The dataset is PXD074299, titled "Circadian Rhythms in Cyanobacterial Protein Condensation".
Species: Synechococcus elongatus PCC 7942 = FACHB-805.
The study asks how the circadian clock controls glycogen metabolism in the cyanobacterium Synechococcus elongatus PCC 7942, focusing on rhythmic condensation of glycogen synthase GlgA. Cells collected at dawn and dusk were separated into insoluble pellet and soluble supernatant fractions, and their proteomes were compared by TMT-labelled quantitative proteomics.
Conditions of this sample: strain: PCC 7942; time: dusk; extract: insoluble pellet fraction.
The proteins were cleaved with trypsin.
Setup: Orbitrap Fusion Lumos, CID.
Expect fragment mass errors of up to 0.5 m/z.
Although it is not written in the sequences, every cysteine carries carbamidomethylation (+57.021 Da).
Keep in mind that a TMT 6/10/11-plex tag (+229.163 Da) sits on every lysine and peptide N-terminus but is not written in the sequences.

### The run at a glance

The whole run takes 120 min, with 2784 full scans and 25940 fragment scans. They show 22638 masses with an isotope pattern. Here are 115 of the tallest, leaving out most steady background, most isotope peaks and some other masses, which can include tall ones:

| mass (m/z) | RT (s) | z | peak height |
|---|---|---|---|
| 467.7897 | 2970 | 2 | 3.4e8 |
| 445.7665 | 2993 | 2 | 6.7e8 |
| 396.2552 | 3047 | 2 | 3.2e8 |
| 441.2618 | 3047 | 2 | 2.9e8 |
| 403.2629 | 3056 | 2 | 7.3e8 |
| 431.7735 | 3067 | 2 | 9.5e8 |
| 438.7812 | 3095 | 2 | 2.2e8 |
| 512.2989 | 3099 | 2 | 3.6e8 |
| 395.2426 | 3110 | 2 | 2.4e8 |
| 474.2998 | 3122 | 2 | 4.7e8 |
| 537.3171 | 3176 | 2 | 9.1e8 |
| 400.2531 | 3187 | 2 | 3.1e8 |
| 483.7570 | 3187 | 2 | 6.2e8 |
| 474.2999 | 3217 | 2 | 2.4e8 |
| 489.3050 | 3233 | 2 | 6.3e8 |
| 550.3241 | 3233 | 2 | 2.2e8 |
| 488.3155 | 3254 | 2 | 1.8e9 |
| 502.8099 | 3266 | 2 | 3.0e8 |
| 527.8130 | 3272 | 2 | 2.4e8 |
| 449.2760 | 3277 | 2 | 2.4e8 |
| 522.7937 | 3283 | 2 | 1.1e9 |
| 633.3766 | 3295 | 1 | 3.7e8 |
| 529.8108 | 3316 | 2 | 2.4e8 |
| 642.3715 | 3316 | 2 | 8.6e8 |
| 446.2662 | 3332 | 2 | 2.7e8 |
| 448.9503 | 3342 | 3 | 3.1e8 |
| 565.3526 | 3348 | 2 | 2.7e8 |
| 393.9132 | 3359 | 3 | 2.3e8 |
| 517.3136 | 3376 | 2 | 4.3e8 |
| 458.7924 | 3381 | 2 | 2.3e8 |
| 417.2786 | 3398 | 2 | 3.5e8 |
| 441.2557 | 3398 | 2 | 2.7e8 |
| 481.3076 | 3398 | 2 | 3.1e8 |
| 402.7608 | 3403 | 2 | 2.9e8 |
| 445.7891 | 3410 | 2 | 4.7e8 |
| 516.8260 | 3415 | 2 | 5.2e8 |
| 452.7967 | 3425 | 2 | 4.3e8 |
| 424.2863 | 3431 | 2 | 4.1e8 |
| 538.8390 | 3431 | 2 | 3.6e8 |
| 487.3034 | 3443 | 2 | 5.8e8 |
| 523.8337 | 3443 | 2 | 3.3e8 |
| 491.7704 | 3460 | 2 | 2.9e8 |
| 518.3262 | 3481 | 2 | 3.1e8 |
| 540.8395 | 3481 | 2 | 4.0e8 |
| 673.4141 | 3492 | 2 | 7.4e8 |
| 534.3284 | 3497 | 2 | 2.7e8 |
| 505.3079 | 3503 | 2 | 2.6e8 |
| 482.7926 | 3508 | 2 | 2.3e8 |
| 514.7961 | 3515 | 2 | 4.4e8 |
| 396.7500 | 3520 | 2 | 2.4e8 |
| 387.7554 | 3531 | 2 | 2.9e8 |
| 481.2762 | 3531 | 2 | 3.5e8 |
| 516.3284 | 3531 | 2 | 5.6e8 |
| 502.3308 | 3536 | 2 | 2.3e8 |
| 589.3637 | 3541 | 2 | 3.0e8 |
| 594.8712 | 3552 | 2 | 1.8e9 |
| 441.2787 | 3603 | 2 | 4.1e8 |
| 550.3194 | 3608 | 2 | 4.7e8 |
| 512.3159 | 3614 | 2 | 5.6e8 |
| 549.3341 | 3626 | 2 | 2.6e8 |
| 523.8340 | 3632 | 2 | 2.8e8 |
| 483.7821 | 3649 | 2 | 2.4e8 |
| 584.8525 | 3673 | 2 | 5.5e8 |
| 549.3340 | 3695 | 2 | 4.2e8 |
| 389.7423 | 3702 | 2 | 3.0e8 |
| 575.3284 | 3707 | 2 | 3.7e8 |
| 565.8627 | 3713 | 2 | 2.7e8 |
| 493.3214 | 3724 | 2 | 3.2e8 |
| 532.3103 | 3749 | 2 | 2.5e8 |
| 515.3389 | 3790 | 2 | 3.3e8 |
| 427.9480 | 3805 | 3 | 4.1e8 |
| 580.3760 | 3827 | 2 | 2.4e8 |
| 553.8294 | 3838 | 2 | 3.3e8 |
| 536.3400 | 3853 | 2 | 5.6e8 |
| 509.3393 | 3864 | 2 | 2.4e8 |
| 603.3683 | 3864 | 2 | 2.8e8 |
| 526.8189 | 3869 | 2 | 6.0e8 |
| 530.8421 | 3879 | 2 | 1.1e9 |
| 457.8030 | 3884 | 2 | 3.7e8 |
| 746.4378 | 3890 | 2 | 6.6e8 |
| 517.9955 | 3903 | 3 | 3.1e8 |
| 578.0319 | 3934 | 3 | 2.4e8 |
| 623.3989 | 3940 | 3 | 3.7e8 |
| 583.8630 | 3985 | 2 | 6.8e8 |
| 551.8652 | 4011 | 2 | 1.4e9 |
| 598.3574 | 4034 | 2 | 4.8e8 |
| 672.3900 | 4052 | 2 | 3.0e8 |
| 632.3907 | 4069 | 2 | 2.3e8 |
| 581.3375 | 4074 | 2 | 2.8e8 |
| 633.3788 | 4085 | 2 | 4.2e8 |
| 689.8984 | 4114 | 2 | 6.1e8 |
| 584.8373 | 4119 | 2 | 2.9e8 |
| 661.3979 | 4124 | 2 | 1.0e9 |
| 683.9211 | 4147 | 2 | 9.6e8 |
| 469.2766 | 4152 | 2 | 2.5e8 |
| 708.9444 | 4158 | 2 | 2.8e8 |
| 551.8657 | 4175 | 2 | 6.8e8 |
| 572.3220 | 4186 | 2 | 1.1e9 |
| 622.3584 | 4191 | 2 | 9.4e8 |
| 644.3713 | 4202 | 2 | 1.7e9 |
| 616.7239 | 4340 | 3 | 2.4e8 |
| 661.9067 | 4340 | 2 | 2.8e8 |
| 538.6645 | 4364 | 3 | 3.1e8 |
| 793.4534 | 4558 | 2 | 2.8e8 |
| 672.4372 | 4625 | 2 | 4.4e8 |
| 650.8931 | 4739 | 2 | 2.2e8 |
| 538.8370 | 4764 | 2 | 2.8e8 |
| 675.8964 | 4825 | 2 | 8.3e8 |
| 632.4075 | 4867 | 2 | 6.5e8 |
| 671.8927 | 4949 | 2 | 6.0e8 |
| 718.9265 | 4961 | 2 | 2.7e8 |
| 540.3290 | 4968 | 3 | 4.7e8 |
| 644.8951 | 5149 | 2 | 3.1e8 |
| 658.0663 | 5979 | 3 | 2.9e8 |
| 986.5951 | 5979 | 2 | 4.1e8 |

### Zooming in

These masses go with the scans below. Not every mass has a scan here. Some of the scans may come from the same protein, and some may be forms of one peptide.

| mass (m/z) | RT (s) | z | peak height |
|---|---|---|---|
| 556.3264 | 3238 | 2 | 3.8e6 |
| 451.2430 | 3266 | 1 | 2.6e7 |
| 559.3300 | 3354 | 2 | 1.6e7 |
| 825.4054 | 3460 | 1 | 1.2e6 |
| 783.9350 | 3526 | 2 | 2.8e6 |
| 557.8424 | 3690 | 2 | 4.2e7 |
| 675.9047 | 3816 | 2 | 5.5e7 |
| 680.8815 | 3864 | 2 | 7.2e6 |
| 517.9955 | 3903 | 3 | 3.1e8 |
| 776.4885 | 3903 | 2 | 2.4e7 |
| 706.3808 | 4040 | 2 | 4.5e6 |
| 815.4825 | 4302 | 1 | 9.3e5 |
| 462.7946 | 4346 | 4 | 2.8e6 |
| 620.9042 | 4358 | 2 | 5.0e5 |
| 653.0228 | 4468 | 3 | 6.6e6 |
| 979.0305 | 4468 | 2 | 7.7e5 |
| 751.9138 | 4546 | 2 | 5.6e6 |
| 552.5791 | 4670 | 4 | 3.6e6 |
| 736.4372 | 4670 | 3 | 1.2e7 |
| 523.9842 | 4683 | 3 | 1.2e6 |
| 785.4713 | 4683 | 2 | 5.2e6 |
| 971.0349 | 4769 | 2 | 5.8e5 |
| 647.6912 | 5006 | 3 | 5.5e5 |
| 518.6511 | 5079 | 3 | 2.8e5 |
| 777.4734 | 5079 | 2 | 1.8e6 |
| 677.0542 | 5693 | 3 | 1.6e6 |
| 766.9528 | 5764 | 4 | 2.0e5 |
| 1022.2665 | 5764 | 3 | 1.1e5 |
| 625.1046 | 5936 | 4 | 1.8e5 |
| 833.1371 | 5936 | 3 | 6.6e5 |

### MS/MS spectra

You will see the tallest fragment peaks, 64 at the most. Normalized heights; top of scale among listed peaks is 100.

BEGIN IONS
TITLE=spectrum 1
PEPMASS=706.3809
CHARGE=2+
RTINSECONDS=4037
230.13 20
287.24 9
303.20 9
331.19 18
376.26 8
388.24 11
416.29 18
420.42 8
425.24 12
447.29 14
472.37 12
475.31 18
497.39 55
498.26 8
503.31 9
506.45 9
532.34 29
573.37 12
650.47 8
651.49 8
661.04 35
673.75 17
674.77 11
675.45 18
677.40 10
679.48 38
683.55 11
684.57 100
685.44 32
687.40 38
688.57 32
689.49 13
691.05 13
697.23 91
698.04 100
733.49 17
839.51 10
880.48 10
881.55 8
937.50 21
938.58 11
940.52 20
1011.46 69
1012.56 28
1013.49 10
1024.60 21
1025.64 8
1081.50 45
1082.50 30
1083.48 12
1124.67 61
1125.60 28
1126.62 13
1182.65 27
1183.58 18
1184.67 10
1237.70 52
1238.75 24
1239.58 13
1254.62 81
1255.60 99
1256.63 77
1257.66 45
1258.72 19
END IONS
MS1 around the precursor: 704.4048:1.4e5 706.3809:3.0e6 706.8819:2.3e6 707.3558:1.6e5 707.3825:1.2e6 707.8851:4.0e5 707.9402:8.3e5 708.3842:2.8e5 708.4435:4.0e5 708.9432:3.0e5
What each peak is: y_5++ = 287.24, a_1 = 303.20, b_1 = 331.19, b_2 = 388.24, a_3 = 447.29, y_4 = 472.37, b_3 = 475.31, b_4 = 532.34, y_5 = 573.37, b_5 = 679.48, prec-H2O++ = 697.23, y_6 = 733.49, b_6 = 839.51, y_7 = 880.48, y_8 = 937.50, y_8 isotope = 938.58, b_7 = 940.52, b_8 = 1011.46, b_8 isotope = 1012.56, y_9 = 1024.60, y_9 isotope = 1025.64, y_10 = 1081.50, y_10 isotope = 1082.50, b_9 = 1124.67, b_9 isotope = 1125.60, b_10 = 1237.70, b_10 isotope = 1238.75
Top candidate: TGSGFCTAIIR
Estimated probability: 99%
Source protein: Carboxysome assembly protein CcmO (ccmO, P46205)

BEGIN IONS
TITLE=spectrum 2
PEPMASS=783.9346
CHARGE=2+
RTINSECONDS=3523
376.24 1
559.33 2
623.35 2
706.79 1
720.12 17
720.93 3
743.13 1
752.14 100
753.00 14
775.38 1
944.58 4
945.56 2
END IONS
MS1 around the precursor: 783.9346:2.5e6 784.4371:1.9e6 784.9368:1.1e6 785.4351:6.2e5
What each peak is: y_1 = 376.24, b_3 = 623.35, b_4 = 720.12, b_4 isotope = 720.93, y_7 = 944.58
Top candidate: M[+15.9949]M[+15.9949]VPAATVEK
Estimated probability: 90%
Source protein: S-adenosylmethionine:tRNA ribosyltransferase-isomerase (queA, Q31KP1)

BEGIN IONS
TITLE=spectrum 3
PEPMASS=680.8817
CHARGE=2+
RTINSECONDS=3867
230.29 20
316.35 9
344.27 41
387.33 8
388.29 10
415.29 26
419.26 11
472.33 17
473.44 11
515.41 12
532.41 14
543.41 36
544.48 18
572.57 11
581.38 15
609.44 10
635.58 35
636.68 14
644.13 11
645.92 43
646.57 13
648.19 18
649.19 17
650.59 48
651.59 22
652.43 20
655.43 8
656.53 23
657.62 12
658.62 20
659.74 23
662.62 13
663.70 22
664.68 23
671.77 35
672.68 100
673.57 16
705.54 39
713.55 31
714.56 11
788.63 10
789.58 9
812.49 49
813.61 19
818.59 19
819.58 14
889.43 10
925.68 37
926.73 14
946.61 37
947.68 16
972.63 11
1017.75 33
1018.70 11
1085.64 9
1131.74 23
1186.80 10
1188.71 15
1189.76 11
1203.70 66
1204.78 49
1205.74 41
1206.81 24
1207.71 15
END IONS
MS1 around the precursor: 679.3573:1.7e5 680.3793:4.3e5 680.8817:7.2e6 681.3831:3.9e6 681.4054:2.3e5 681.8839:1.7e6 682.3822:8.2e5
What each peak is: a_1 = 316.35, b_1 = 344.27, a_2 = 387.33, b_2 = 415.29, y_3-NH3 = 419.26, b_3 = 472.33, a_4 = 515.41, b_4 = 543.41, b_5 = 656.53, b_5 isotope = 657.62, prec-H2O++ = 671.77, y_6 = 705.54, b_6 = 713.55, b_6 isotope = 714.56, b_7 = 812.49, b_7 isotope = 813.61, y_7 = 818.59, b_8 = 925.68, b_8 isotope = 926.73, y_9 = 946.61, y_9 isotope = 947.68, y_10 = 1017.75, y_10 isotope = 1018.70, b_9 = 1085.64, b_10 = 1186.80
Top candidate: NAGALGVICTR
Estimated probability: 99%
Source protein: Carboxysome assembly protein CcmO (ccmO, P46205)

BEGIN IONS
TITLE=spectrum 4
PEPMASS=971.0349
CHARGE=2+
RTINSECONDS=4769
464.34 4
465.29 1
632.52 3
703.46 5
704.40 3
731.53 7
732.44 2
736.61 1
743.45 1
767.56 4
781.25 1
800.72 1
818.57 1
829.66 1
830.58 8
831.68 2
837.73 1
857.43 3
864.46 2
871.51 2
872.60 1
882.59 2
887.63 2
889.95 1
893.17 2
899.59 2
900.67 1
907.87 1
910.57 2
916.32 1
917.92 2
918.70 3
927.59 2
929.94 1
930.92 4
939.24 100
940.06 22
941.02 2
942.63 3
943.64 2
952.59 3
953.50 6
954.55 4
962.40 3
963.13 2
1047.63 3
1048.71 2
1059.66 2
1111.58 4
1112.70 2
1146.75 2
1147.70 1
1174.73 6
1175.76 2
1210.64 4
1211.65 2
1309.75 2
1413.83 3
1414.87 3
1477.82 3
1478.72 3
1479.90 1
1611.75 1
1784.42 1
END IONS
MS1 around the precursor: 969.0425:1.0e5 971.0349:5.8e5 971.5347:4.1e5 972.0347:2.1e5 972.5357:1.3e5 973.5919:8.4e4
What each peak is: b_2 = 464.34, b_2 isotope = 465.29, b_4 = 632.52, a_5 = 703.46, b_5 = 731.53, b_5 isotope = 732.44, y_4 = 767.56, b_6 = 830.58, b_6 isotope = 831.68, y_5-H2O = 864.46, y_6 = 953.50, y_6 isotope = 954.55, y_8 = 1111.58, y_8 isotope = 1112.70, b_10 = 1174.73, b_10 isotope = 1175.76, y_9 = 1210.64, y_9 isotope = 1211.65, y_12 = 1477.82, y_12 isotope = 1478.72
Top candidate: SFPAVVGTADMM[+15.9949]LK
Estimated probability: 60%
Next best: SFPAVVGTADM[+15.9949]MLK (prob. 40%)
Source protein: Carboxysome assembly protein CcmO (ccmO, P46205)

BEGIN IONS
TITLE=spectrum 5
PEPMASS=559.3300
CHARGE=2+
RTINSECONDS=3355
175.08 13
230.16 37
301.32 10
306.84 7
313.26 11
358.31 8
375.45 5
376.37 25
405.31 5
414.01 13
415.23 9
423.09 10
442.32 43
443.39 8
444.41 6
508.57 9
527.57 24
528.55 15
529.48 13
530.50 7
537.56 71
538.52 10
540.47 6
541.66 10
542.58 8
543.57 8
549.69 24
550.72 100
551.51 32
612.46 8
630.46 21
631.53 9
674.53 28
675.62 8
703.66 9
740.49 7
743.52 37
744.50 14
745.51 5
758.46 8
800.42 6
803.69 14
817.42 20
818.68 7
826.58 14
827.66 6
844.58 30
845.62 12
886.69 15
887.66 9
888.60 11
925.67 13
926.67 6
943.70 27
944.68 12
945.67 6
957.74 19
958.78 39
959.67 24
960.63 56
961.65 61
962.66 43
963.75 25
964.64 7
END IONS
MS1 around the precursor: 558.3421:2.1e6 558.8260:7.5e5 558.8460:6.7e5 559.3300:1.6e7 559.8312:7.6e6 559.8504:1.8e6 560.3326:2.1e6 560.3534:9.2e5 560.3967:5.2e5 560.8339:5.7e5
What each peak is: y_1 = 175.08, b_1 = 301.32, y_3-NH3 = 358.31, y_3 = 375.45, prec-H2O++ = 550.72, b_4-H2O = 612.46, b_4 = 630.46, b_4 isotope = 631.53, b_5 = 743.52, b_5 isotope = 744.50, y_7-NH3 = 800.42, y_7 = 817.42, b_6-H2O = 826.58, b_6 = 844.58, b_6 isotope = 845.62, b_7-H2O = 925.67, b_7 = 943.70, b_7 isotope = 944.68
Top candidate: ANNTLTVR
Estimated probability: 99%
Source protein: 1-Cys peroxiredoxin (Synpcc7942_2449, Q31KE0)

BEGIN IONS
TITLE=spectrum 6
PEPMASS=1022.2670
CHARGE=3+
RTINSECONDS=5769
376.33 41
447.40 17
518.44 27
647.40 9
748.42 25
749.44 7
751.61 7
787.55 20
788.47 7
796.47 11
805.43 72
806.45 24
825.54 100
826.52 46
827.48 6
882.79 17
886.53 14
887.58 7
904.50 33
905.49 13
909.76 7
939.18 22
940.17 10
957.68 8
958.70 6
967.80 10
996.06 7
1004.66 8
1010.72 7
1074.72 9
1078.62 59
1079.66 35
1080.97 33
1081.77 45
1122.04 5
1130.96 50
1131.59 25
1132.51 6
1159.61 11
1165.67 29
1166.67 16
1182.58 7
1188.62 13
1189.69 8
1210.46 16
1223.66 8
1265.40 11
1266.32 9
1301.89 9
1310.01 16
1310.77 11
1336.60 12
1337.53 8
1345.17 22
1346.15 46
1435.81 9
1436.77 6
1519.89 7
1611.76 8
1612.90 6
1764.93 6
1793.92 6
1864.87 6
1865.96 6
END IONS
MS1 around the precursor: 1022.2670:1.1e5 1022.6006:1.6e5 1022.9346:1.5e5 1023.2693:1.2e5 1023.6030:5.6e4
What each peak is: y_1 = 376.33, y_2 = 447.40, y_3 = 518.44, y_4 = 647.40, y_5 = 748.42, y_5 isotope = 749.44, b_15-H2O++ = 751.61, y_6 = 805.43, y_6 isotope = 806.45, b_7 = 825.54, b_7 isotope = 826.52, b_17++ = 882.79, y_7-H2O = 886.53, y_7 = 904.50, y_7 isotope = 905.49, b_18++ = 939.18, b_19++ = 967.80, b_20++ = 996.06, y_9 = 1074.72, b_10 = 1078.62, b_10 isotope = 1079.66, b_22++ = 1080.97, b_23++ = 1130.96, y_10 = 1131.59, y_10 isotope = 1132.51, b_24++ = 1159.61, b_11 = 1165.67, b_11 isotope = 1166.67, y_11 = 1188.62, b_26-H2O++ = 1265.40, y_12 = 1301.89, b_27++ = 1310.01, b_28++ = 1345.17, b_15 = 1519.89
Top candidate: GVLLGGVPGVSPGTVMILGGGIVGTEAAK
Estimated probability: 99%
Source protein: Alanine dehydrogenase (Synpcc7942_1760, Q31MC9)

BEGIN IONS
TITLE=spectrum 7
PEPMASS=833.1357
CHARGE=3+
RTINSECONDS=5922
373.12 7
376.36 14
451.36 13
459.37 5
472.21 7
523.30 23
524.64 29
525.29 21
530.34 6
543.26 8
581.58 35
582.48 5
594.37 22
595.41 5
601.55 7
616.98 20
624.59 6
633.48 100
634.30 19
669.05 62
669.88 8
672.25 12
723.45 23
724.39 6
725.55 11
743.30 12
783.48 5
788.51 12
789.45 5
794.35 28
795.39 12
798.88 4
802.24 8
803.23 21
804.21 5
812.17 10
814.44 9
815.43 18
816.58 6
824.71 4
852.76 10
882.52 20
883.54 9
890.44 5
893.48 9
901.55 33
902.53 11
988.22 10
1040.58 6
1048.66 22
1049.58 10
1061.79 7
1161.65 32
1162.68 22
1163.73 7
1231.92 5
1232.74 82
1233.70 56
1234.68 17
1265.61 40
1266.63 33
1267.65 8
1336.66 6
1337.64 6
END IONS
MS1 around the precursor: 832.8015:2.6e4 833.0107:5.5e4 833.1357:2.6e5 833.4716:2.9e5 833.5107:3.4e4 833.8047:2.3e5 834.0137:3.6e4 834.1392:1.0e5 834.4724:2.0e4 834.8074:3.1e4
What each peak is: y_1 = 376.36, b_6++ = 451.36, y_2 = 523.30, b_8++ = 581.58, y_3 = 594.37, y_3 isotope = 595.41, b_9++ = 616.98, y_9++ = 633.48, y_10++ = 669.05, y_4 = 723.45, y_4 isotope = 724.39, y_11++ = 725.55, b_5 = 788.51, b_5 isotope = 789.45, y_5 = 794.35, y_5 isotope = 795.39, y_12++ = 798.88, b_12++ = 803.23, b_13++ = 852.76, y_6 = 893.48, b_6 = 901.55, b_6 isotope = 902.53, b_16++ = 988.22, y_7 = 1040.58, b_7 = 1048.66, b_7 isotope = 1049.58, b_17++ = 1061.79, b_8 = 1161.65, b_8 isotope = 1162.68, b_9 = 1232.74, b_9 isotope = 1233.70, y_9 = 1265.61, y_9 isotope = 1266.63, y_10 = 1336.66, y_10 isotope = 1337.64
Top candidate: LLFQGLFLAPQM[+15.9949]VAEAM[+15.9949]K
Estimated probability: 99%
Source protein: Aluminum resistance protein-like (Synpcc7942_2562, Q54763)

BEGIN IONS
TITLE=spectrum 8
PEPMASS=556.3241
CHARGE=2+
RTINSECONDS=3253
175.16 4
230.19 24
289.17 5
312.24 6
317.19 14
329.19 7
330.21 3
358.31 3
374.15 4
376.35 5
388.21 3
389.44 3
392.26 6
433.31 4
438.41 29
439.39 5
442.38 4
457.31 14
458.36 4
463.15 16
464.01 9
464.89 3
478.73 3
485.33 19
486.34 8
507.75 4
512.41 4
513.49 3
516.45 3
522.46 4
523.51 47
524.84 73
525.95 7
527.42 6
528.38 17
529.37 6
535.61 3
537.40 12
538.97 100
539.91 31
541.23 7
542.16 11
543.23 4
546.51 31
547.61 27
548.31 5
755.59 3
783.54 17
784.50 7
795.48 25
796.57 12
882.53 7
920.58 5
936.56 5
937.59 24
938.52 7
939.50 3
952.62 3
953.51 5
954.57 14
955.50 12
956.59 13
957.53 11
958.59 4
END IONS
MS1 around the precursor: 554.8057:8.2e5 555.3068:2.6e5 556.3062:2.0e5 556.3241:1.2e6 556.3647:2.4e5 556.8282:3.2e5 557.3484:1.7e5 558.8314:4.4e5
What each peak is: y_1 = 175.16, a_1 = 289.17, y_3-NH3 = 312.24, b_1 = 317.19, y_3 = 329.19, y_4 = 457.31, y_4 isotope = 458.36, b_5 = 783.54, b_5 isotope = 784.50, y_7 = 795.48, y_7 isotope = 796.57, b_7-NH3 = 920.58, b_7 = 937.59, b_7 isotope = 938.52
Top candidate: SPQLQPGR
Estimated probability: 98%
Source protein: FAD dependent oxidoreductase (Synpcc7942_0044, Q31S93)

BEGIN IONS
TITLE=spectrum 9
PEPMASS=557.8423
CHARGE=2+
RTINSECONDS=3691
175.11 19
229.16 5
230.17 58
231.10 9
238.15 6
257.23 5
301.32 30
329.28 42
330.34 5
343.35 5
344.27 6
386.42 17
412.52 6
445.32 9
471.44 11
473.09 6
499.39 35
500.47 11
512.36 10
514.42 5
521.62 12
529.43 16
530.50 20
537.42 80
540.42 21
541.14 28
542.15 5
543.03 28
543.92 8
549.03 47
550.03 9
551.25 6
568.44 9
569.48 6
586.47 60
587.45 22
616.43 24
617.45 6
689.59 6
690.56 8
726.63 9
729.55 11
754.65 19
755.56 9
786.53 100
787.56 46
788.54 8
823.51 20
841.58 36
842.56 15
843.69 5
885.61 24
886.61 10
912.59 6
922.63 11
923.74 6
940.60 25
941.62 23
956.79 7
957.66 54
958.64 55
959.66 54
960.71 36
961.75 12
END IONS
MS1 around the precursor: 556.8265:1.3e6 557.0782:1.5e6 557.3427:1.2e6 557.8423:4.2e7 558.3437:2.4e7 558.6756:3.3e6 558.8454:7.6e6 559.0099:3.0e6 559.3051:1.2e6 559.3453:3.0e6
What each peak is: y_1 = 175.11, y_2-NH3 = 257.23, a_1 = 301.32, b_1 = 329.28, y_3-H2O = 343.35, y_3-NH3 = 344.27, b_2 = 386.42, a_3 = 471.44, b_3 = 499.39, b_3 isotope = 500.47, y_5-NH3 = 512.36, y_5 = 529.43, prec-H2O++ = 549.03, b_4-H2O = 568.44, b_4 = 586.47, b_4 isotope = 587.45, y_6 = 616.43, y_6 isotope = 617.45, y_7 = 729.55, b_6 = 754.65, b_6 isotope = 755.56, y_8 = 786.53, y_8 isotope = 787.56, b_7-H2O = 823.51, b_7 = 841.58, b_7 isotope = 842.56, a_8 = 912.59, b_8-H2O = 922.63, b_8-H2O isotope = 923.74, b_8 = 940.60
Top candidate: VGLSPASVR
Estimated probability: 99%
Source protein: Alanine dehydrogenase (Synpcc7942_1760, Q31MC9)

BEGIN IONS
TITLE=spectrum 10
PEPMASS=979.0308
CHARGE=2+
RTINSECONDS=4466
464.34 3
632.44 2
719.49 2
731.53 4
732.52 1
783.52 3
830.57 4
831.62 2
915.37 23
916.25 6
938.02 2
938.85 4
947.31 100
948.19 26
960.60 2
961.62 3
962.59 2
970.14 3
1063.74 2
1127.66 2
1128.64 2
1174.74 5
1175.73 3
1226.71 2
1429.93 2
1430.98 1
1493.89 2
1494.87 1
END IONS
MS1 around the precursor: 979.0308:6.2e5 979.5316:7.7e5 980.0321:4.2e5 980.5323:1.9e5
What each peak is: b_2 = 464.34, b_4 = 632.44, b_5 = 731.53, b_5 isotope = 732.52, y_4 = 783.52, b_6 = 830.57, b_6 isotope = 831.62, prec-H2O++ = 970.14, y_8 = 1127.66, y_8 isotope = 1128.64, b_10 = 1174.74, b_10 isotope = 1175.73
Top candidate: SFPAVVGTADM[+15.9949]M[+15.9949]LK
Estimated probability: 90%
Source protein: Carboxysome assembly protein CcmO (ccmO, P46205)

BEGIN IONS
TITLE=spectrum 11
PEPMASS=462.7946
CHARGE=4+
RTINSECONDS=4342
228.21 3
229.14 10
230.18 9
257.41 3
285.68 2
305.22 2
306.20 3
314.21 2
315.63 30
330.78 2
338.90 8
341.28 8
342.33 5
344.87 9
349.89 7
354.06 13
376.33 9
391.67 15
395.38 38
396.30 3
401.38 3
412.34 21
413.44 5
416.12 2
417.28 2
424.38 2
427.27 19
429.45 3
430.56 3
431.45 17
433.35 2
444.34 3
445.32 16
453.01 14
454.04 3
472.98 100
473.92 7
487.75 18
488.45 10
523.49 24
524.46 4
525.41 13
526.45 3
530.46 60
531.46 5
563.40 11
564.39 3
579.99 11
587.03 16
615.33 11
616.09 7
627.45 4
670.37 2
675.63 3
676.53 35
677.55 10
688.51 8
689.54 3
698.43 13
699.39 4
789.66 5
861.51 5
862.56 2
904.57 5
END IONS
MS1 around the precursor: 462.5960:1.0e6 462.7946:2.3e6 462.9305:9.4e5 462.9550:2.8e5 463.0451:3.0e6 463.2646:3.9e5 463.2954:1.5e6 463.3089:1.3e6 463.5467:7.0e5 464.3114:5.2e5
What each peak is: b_4++ = 338.90, y_5+++ = 354.06, y_1 = 376.33, y_6+++ = 391.67, b_5++ = 395.38, b_2 = 416.12, b_6++ = 453.01, y_4++ = 472.98, y_5++ = 530.46, b_3 = 563.40, b_3 isotope = 564.39, y_6++ = 587.03, b_4 = 676.53, b_4 isotope = 677.55, b_5 = 789.66, b_6 = 904.57
Top candidate: SVFIIDPNKK
Estimated probability: 99%
Source protein: 1-Cys peroxiredoxin (Synpcc7942_2449, Q31KE0)

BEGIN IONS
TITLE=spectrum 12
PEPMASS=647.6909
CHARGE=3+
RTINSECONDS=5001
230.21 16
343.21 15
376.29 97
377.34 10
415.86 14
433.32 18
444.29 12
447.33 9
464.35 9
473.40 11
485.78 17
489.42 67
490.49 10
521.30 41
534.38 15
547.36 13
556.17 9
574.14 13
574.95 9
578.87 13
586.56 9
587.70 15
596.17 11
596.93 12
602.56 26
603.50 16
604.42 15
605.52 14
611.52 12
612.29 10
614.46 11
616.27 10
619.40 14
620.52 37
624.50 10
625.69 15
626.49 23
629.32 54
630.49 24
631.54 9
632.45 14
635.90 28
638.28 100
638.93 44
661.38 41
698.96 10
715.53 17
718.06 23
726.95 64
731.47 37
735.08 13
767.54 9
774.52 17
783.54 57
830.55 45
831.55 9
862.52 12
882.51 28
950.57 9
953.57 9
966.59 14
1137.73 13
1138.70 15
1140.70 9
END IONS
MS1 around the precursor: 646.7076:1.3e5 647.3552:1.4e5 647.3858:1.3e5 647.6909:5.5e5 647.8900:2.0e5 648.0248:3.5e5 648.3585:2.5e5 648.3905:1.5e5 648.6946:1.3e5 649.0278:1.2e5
Against scan 10, this peptide measures about 16.00 Da lighter. Shared peaks include scan 10's b_2, b_4, b_5 and b_6. Moved by the same mass: that scan's y_4 to 767.54.
What each peak is: y_1 = 376.29, y_1 isotope = 377.34, b_7++ = 444.29, b_2 = 464.35, b_8-H2O++ = 485.78, y_2 = 489.42, y_2 isotope = 490.49, b_9-H2O++ = 521.30, b_10-H2O++ = 578.87, y_3 = 620.52, b_4 = 632.45, b_11++ = 661.38, b_12-H2O++ = 718.06, b_12++ = 726.95, b_5 = 731.47, y_4 = 767.54, b_13-H2O++ = 774.52, b_13++ = 783.54, b_6 = 830.55, b_6 isotope = 831.55, y_5 = 882.51, y_6 = 953.57
Top candidate: SFPAVVGTADM[+15.9949]MLK
Estimated probability: 98%
Source protein: Carboxysome assembly protein CcmO (ccmO, P46205)

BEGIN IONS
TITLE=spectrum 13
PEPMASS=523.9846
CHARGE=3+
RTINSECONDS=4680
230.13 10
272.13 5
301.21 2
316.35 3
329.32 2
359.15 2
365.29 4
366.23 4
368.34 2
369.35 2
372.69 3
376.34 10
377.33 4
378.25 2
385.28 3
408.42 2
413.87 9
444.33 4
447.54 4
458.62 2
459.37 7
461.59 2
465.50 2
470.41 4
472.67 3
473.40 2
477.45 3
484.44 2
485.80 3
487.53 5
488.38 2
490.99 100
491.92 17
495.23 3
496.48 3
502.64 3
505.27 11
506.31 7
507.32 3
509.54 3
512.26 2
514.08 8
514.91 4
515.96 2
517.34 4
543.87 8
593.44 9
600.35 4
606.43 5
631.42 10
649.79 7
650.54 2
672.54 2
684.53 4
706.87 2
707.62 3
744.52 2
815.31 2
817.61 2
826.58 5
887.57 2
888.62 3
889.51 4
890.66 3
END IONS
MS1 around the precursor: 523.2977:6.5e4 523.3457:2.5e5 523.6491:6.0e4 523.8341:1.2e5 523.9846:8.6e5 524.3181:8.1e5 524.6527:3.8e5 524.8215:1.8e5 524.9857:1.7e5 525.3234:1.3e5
What each peak is: y_2 = 272.13, y_3 = 385.28, y_7++ = 408.42, b_6++ = 413.87, y_4 = 484.44, b_9++ = 593.44, y_5 = 631.42, y_6 = 744.52, b_6 = 826.58
Top candidate: IGQLNAIM[+15.9949]VIPR
Estimated probability: 85%
Source protein: Carboxysome assembly protein CcmO (ccmO, P46205)

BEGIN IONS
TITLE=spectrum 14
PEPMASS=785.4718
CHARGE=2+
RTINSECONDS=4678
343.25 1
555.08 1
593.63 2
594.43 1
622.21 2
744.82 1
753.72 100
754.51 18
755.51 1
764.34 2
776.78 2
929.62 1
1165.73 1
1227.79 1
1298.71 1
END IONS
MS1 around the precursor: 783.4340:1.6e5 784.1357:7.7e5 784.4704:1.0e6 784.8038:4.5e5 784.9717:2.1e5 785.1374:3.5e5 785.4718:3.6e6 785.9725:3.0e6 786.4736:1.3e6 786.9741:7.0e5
What each peak is: no assignments
Top candidate: IGQLNAIM[+15.9949]VIPR
Estimated probability: 90%
Source protein: Carboxysome assembly protein CcmO (ccmO, P46205)

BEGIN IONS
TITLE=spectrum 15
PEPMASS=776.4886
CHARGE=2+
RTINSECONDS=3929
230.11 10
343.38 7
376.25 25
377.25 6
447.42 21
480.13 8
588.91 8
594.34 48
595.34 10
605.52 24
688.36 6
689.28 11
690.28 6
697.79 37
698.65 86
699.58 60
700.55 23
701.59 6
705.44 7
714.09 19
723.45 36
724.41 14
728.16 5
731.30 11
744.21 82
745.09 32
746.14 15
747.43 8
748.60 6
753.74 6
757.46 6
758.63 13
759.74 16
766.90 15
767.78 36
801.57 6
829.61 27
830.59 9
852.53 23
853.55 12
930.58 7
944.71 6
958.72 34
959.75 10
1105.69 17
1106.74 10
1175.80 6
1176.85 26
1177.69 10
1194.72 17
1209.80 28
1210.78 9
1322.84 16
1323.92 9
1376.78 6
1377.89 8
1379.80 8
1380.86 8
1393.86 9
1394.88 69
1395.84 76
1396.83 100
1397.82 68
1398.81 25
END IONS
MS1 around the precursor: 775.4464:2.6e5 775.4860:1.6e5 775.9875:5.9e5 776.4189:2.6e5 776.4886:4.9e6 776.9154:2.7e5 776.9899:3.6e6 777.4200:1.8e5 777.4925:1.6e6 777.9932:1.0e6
What each peak is: b_1 = 343.38, y_1 = 376.25, y_1 isotope = 377.25, y_2 = 447.42, b_6++ = 588.91, y_3 = 594.34, y_3 isotope = 595.34, y_6++ = 605.52, b_2 = 700.55, b_2 isotope = 701.59, y_4-H2O = 705.44, y_4 = 723.45, y_4 isotope = 724.41, prec-H2O++ = 767.78, a_3 = 801.57, b_3 = 829.61, b_3 isotope = 830.59, y_5 = 852.53, y_5 isotope = 853.55, a_4 = 930.58, b_4 = 958.72, b_4 isotope = 959.75, b_5 = 1105.69, b_5 isotope = 1106.74, b_6 = 1176.85, b_6 isotope = 1177.69, y_6 = 1209.80, y_6 isotope = 1210.78
Top candidate: LKEEFAK
Estimated probability: 99%
Source protein: 1-Cys peroxiredoxin (Synpcc7942_2449, Q31KE0)

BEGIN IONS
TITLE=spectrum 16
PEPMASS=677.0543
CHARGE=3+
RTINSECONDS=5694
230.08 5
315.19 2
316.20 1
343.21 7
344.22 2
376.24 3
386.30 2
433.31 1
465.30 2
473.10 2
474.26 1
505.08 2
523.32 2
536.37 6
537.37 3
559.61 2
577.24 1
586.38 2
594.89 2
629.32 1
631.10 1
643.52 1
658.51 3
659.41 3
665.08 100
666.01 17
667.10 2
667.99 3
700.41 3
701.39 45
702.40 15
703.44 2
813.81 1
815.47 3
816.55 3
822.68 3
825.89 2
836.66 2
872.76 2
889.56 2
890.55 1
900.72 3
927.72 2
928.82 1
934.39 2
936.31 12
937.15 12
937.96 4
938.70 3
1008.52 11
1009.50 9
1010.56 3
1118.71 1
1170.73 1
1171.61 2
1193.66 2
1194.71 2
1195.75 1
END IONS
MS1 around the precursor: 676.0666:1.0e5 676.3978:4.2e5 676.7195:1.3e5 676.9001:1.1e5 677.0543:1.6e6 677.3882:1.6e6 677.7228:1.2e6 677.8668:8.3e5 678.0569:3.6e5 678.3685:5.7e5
What each peak is: no assignments
Top candidate: no confident match

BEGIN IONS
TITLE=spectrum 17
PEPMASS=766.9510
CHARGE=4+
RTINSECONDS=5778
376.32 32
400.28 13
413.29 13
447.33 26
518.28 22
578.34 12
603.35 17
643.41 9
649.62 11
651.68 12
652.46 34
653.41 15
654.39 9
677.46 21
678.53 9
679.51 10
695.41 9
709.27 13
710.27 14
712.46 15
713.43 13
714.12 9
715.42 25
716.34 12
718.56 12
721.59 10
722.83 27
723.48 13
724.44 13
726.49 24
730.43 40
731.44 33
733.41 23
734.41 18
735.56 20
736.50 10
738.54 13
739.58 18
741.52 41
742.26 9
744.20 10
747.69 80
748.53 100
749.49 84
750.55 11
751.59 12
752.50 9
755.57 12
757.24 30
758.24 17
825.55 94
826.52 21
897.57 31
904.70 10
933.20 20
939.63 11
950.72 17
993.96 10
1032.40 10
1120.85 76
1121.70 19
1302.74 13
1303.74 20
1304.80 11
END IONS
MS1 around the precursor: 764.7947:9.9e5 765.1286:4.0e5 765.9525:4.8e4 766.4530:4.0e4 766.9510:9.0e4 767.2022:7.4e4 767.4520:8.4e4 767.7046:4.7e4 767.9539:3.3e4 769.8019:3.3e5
The same neutral mass as scan 6, in a different charge state and at about the same time. Shared peaks include that scan's b_7, y_1, y_2, y_3 and y_5.
What each peak is: y_1 = 376.32, y_2 = 447.33, y_3 = 518.28, b_6 = 726.49, y_5-H2O = 730.43, y_5 = 748.53, b_15-H2O++ = 751.59, b_7 = 825.55, b_7 isotope = 826.52, y_18++ = 950.72, y_22++ = 1120.85
Top candidate: GVLLGGVPGVSPGTVMILGGGIVGTEAAK
Estimated probability: 90%
Source protein: Alanine dehydrogenase (Synpcc7942_1760, Q31MC9)

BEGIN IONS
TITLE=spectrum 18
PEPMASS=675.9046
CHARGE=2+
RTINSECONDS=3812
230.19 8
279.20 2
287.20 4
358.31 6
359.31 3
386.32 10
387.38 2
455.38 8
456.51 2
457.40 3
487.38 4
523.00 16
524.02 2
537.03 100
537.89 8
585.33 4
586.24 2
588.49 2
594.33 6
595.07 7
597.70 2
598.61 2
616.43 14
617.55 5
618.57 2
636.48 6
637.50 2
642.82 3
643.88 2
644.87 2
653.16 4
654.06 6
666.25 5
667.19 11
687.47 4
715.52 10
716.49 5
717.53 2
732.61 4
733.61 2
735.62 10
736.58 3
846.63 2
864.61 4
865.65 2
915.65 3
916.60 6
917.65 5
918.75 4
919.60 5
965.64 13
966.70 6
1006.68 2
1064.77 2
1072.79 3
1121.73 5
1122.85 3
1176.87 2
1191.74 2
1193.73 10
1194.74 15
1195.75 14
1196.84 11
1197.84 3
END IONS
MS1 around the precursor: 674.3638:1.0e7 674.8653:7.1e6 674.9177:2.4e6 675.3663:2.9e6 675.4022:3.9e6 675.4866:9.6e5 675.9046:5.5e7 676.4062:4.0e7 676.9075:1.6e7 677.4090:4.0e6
What each peak is: y_2 = 279.20, b_1 = 287.20, a_2 = 358.31, b_2 = 386.32, b_2 isotope = 387.38, b_3 = 487.38, b_6++ = 537.03, b_4 = 616.43, b_4 isotope = 617.55, y_3 = 636.48, y_3 isotope = 637.50, prec-H2O++ = 667.19, a_5 = 687.47, b_5 = 715.52, b_5 isotope = 716.49, y_4 = 735.62, y_4 isotope = 736.58, y_5 = 864.61, y_5 isotope = 865.65, y_6 = 965.64, y_6 isotope = 966.70, b_6 = 1072.79
Top candidate: GVTEVKPY
Estimated probability: 99%
Source protein: 1-Cys peroxiredoxin (Synpcc7942_2449, Q31KE0)

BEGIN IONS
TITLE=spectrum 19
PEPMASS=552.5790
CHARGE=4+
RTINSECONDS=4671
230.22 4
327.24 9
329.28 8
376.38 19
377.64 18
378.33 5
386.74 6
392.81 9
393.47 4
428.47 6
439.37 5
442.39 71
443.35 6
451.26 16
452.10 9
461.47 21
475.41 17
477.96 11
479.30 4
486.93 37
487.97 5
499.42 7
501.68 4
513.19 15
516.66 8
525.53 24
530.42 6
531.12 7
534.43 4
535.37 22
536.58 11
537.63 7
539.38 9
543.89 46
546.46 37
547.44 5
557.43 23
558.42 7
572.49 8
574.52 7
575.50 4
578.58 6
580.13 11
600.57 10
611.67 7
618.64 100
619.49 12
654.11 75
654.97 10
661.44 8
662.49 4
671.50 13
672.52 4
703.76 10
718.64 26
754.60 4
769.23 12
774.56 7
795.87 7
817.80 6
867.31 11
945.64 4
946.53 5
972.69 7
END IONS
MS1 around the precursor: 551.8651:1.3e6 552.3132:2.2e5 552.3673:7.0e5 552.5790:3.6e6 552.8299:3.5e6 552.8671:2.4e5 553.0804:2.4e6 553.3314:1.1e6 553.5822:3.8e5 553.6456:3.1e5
What each peak is: b_1 = 329.28, y_1 = 376.38, y_5++ = 392.81, b_2 = 428.47, y_6++ = 461.47, y_2 = 475.41, b_8-H2O++ = 477.96, b_8++ = 486.93, b_3 = 499.42, y_11+++ = 513.19, y_7++ = 525.53, y_3-NH3 = 557.43, y_3-NH3 isotope = 558.42, y_3 = 574.52, b_9++ = 580.13, b_4 = 600.57, y_8++ = 618.64, y_9++ = 654.11, b_5 = 671.50, b_5 isotope = 672.52, y_10++ = 718.64, b_6-H2O = 754.60, y_11++ = 769.23, b_14++ = 867.31, b_8 = 972.69
Top candidate: VVATATEAWQHPLVVK
Estimated probability: 99%
Source protein: Alanine dehydrogenase (Synpcc7942_1760, Q31MC9)

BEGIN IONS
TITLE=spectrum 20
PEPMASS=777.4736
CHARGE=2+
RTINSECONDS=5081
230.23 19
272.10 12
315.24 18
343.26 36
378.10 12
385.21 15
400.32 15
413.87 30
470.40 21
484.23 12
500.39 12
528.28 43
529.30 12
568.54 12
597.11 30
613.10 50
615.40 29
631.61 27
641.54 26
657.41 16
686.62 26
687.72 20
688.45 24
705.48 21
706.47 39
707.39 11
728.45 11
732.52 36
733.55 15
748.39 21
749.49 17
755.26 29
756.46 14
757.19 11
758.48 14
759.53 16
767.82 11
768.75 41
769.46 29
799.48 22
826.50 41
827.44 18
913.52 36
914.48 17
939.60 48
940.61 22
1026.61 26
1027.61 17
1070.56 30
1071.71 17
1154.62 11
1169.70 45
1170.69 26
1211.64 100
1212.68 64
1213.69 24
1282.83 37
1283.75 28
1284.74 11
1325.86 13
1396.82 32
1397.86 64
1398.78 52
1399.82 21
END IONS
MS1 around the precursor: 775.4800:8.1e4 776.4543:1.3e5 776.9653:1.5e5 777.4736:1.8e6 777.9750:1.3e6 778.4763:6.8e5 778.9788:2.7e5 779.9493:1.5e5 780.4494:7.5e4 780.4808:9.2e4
Compared with scan 13, the neutral mass is about 16.00 Da lighter. Shared peaks include scan 13's b_6, y_2, y_3 and y_4. Moved by the same mass: scan 13's y_5 to 615.40, y_6 to 728.45.
What each peak is: y_2 = 272.10, a_1 = 315.24, b_1 = 343.26, y_3 = 385.21, b_2 = 400.32, y_4 = 484.23, a_3 = 500.39, b_3 = 528.28, b_3 isotope = 529.30, y_5 = 615.40, b_4 = 641.54, y_6 = 728.45, prec-H2O++ = 768.75, y_7 = 799.48, b_6 = 826.50, b_6 isotope = 827.44, y_8 = 913.52, y_8 isotope = 914.48, b_7 = 939.60, b_7 isotope = 940.61, y_9 = 1026.61, y_9 isotope = 1027.61, b_8 = 1070.56, b_8 isotope = 1071.71, y_10 = 1154.62, b_9 = 1169.70, b_9 isotope = 1170.69, y_11 = 1211.64, y_11 isotope = 1212.68, b_10 = 1282.83, b_10 isotope = 1283.75
Top candidate: IGQLNAIMVIPR
Estimated probability: 99%
Source protein: Carboxysome assembly protein CcmO (ccmO, P46205)

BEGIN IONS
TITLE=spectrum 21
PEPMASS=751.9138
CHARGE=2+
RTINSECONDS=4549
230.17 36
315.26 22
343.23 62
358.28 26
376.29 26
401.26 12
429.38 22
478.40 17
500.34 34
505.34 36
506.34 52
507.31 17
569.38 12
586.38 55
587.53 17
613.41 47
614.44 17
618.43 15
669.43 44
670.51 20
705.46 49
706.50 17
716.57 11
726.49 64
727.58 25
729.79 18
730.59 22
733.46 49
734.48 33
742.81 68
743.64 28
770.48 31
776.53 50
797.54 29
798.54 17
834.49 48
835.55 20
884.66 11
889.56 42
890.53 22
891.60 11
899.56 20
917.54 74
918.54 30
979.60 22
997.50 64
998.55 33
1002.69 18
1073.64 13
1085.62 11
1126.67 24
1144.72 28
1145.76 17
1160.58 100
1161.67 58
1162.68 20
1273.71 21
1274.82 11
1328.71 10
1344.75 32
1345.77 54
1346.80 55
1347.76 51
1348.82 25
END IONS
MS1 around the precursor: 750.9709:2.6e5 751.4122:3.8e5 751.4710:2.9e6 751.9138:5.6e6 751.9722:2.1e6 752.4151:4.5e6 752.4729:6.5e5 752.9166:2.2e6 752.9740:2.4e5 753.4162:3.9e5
What each peak is: a_1 = 315.26, b_1 = 343.23, y_7-H2O++ = 358.28, y_4-NH3 = 401.26, a_2 = 478.40, b_2 = 506.34, b_2 isotope = 507.31, y_6-NH3 = 569.38, y_6 = 586.38, y_6 isotope = 587.53, b_3 = 669.43, b_3 isotope = 670.51, y_7 = 733.46, prec-H2O++ = 742.81, b_4 = 770.48, y_8 = 834.49, y_8 isotope = 835.55, b_5-H2O = 899.56, b_5 = 917.54, b_5 isotope = 918.54, y_9-H2O = 979.60, y_9 = 997.50, y_9 isotope = 998.55, b_7 = 1085.62, y_10 = 1160.58, y_10 isotope = 1161.67, b_10 = 1328.71
Top candidate: LYYTFPAGSVR
Estimated probability: 99%
Source protein: Probable porin major outer membrane protein (Synpcc7942_1607, Q9KHA8)

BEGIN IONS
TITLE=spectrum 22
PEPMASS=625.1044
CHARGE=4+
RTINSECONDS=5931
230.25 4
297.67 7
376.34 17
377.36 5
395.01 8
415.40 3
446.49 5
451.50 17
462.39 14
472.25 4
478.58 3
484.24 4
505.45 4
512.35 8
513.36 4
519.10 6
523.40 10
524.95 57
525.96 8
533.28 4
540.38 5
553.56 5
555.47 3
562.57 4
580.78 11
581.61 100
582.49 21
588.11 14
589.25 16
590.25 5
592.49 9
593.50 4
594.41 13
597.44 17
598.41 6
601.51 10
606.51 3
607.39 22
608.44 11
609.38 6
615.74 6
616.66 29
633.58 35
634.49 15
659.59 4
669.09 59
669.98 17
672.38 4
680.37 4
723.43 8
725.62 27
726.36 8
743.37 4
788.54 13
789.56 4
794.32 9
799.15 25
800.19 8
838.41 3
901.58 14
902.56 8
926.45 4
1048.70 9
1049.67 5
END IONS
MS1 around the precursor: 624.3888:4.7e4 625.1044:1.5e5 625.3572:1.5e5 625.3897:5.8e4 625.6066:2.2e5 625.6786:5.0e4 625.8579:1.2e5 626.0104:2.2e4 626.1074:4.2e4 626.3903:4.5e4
The same neutral mass as scan 7, at another charge and at about the same time. Recurring here: scan 7's y_1, y_2, y_3, y_4, y_9++, y_10++, y_11++ and y_12++.
What each peak is: y_1 = 376.34, y_1 isotope = 377.36, b_6++ = 451.50, y_2-H2O = 505.45, y_2 = 523.40, b_7++ = 524.95, b_8++ = 581.61, y_3 = 594.41, y_9++ = 633.58, y_10++ = 669.09, y_4 = 723.43, y_11++ = 725.62, b_5 = 788.54, b_5 isotope = 789.56, y_12++ = 799.15, b_6 = 901.58, b_6 isotope = 902.56, b_7 = 1048.70, b_7 isotope = 1049.67
Top candidate: LLFQGLFLAPQM[+15.9949]VAEAM[+15.9949]K
Estimated probability: 99%
Source protein: Aluminum resistance protein-like (Synpcc7942_2562, Q54763)

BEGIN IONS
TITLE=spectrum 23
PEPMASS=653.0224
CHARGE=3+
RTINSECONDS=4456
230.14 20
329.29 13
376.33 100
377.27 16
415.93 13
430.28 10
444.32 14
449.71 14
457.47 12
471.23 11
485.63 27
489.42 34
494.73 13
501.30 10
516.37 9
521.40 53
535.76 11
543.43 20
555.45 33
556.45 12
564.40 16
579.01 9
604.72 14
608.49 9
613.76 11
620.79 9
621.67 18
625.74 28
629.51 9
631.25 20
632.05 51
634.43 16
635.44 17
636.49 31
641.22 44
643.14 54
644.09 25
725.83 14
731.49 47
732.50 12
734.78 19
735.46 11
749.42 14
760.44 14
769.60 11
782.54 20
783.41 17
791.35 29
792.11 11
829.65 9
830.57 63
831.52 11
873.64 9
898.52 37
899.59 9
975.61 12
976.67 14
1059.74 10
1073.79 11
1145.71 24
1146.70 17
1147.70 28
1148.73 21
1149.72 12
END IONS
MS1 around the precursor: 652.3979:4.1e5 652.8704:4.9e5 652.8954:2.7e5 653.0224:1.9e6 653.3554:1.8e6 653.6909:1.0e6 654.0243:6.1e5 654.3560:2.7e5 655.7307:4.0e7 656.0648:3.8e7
Against scan 12, this peptide measures about 15.99 Da heavier. Recurring here: that scan's b_5, b_6, b_7++, y_1 and y_2. Moved by the same mass, divided by the ion's charge: that scan's b_13++ to 791.35, y_3 to 636.49, y_5 to 898.52.
What each peak is: y_1 = 376.33, y_1 isotope = 377.27, b_7++ = 444.32, y_2 = 489.42, b_9-H2O++ = 521.40, y_7++ = 535.76, y_8-H2O++ = 555.45, y_8++ = 564.40, b_10-H2O++ = 579.01, y_3 = 636.49, b_5 = 731.49, b_5 isotope = 732.50, b_13-H2O++ = 782.54, b_13++ = 791.35, b_6 = 830.57, b_6 isotope = 831.52, y_5 = 898.52, y_5 isotope = 899.59, b_9 = 1059.74
Top candidate: SFPAVVGTADM[+15.9949]M[+15.9949]LK
Estimated probability: 99%
Source protein: Carboxysome assembly protein CcmO (ccmO, P46205)

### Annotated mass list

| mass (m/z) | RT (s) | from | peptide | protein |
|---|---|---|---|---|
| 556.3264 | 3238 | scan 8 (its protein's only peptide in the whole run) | SPQLQPGR | FAD dependent oxidoreductase (Q31S93) (rests on one peptide) |
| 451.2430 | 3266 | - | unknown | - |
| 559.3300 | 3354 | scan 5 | ANNTLTVR | 1-Cys peroxiredoxin (Q31KE0) |
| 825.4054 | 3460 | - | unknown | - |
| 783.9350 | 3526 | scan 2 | M[+15.9949]M[+15.9949]VPAATVEK | queA |
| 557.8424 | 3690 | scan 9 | VGLSPASVR | Alanine dehydrogenase (Q31MC9) |
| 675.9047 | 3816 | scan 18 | GVTEVKPY | 1-Cys peroxiredoxin (Q31KE0) |
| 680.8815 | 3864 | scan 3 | NAGALGVICTR | ccmO |
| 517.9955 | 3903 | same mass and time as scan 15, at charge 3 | LKEEFAK | 1-Cys peroxiredoxin (Q31KE0) |
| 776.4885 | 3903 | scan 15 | LKEEFAK | 1-Cys peroxiredoxin (Q31KE0) |
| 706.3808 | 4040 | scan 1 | TGSGFCTAIIR | ccmO |
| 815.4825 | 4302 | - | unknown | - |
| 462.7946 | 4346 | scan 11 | SVFIIDPNKK | 1-Cys peroxiredoxin (Q31KE0) |
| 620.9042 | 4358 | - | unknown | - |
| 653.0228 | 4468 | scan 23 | SFPAVVGTADM[+15.9949]M[+15.9949]LK | ccmO |
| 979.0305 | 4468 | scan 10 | SFPAVVGTADM[+15.9949]M[+15.9949]LK | ccmO |
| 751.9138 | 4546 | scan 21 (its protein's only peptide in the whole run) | LYYTFPAGSVR | Probable porin major outer membrane protein (Q9KHA8) (rests on one peptide) |
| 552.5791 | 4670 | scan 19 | VVATATEAWQHPLVVK | Alanine dehydrogenase (Q31MC9) |
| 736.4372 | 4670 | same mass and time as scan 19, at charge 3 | VVATATEAWQHPLVVK | Alanine dehydrogenase (Q31MC9) |
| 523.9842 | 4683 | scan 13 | IGQLNAIM[+15.9949]VIPR | ccmO |
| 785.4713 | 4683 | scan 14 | IGQLNAIM[+15.9949]VIPR | ccmO |
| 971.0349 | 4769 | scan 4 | SFPAVVGTADMM[+15.9949]LK (site uncertain) | ccmO |
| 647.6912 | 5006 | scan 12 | SFPAVVGTADM[+15.9949]MLK | ccmO |
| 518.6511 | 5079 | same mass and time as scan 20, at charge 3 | IGQLNAIMVIPR | ccmO |
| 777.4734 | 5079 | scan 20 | IGQLNAIMVIPR | ccmO |
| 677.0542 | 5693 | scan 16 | unknown | - |
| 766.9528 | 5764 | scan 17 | GVLLGGVPGVSPGTVMILGGGIVGTEAAK | Alanine dehydrogenase (Q31MC9) |
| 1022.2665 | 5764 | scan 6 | GVLLGGVPGVSPGTVMILGGGIVGTEAAK | Alanine dehydrogenase (Q31MC9) |
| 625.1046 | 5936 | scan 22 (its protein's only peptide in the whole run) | LLFQGLFLAPQM[+15.9949]VAEAM[+15.9949]K | Aluminum resistance protein-like (Q54763) (rests on one peptide) |
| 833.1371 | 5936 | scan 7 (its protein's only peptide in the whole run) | LLFQGLFLAPQM[+15.9949]VAEAM[+15.9949]K | Aluminum resistance protein-like (Q54763) (rests on one peptide) |

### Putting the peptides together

- Scans 1, 3, 4, 10, 12, 13, 14, 20 and 23: 4 peptides of Carboxysome assembly protein CcmO (ccmO, P46205). These scans cover residues 13-37, 49-59 and 183-194 of its 276 residues.
- Scans 5, 11, 15 and 18: 4 peptides of 1-Cys peroxiredoxin (Synpcc7942_2449, Q31KE0). These scans cover residues 55-61, 115-132 and 195-202 of its 211 residues.
- Scans 6, 9, 17 and 19: 3 peptides of Alanine dehydrogenase (Synpcc7942_1760, Q31MC9). These scans cover residues 16-24, 57-72 and 156-184 of its 363 residues.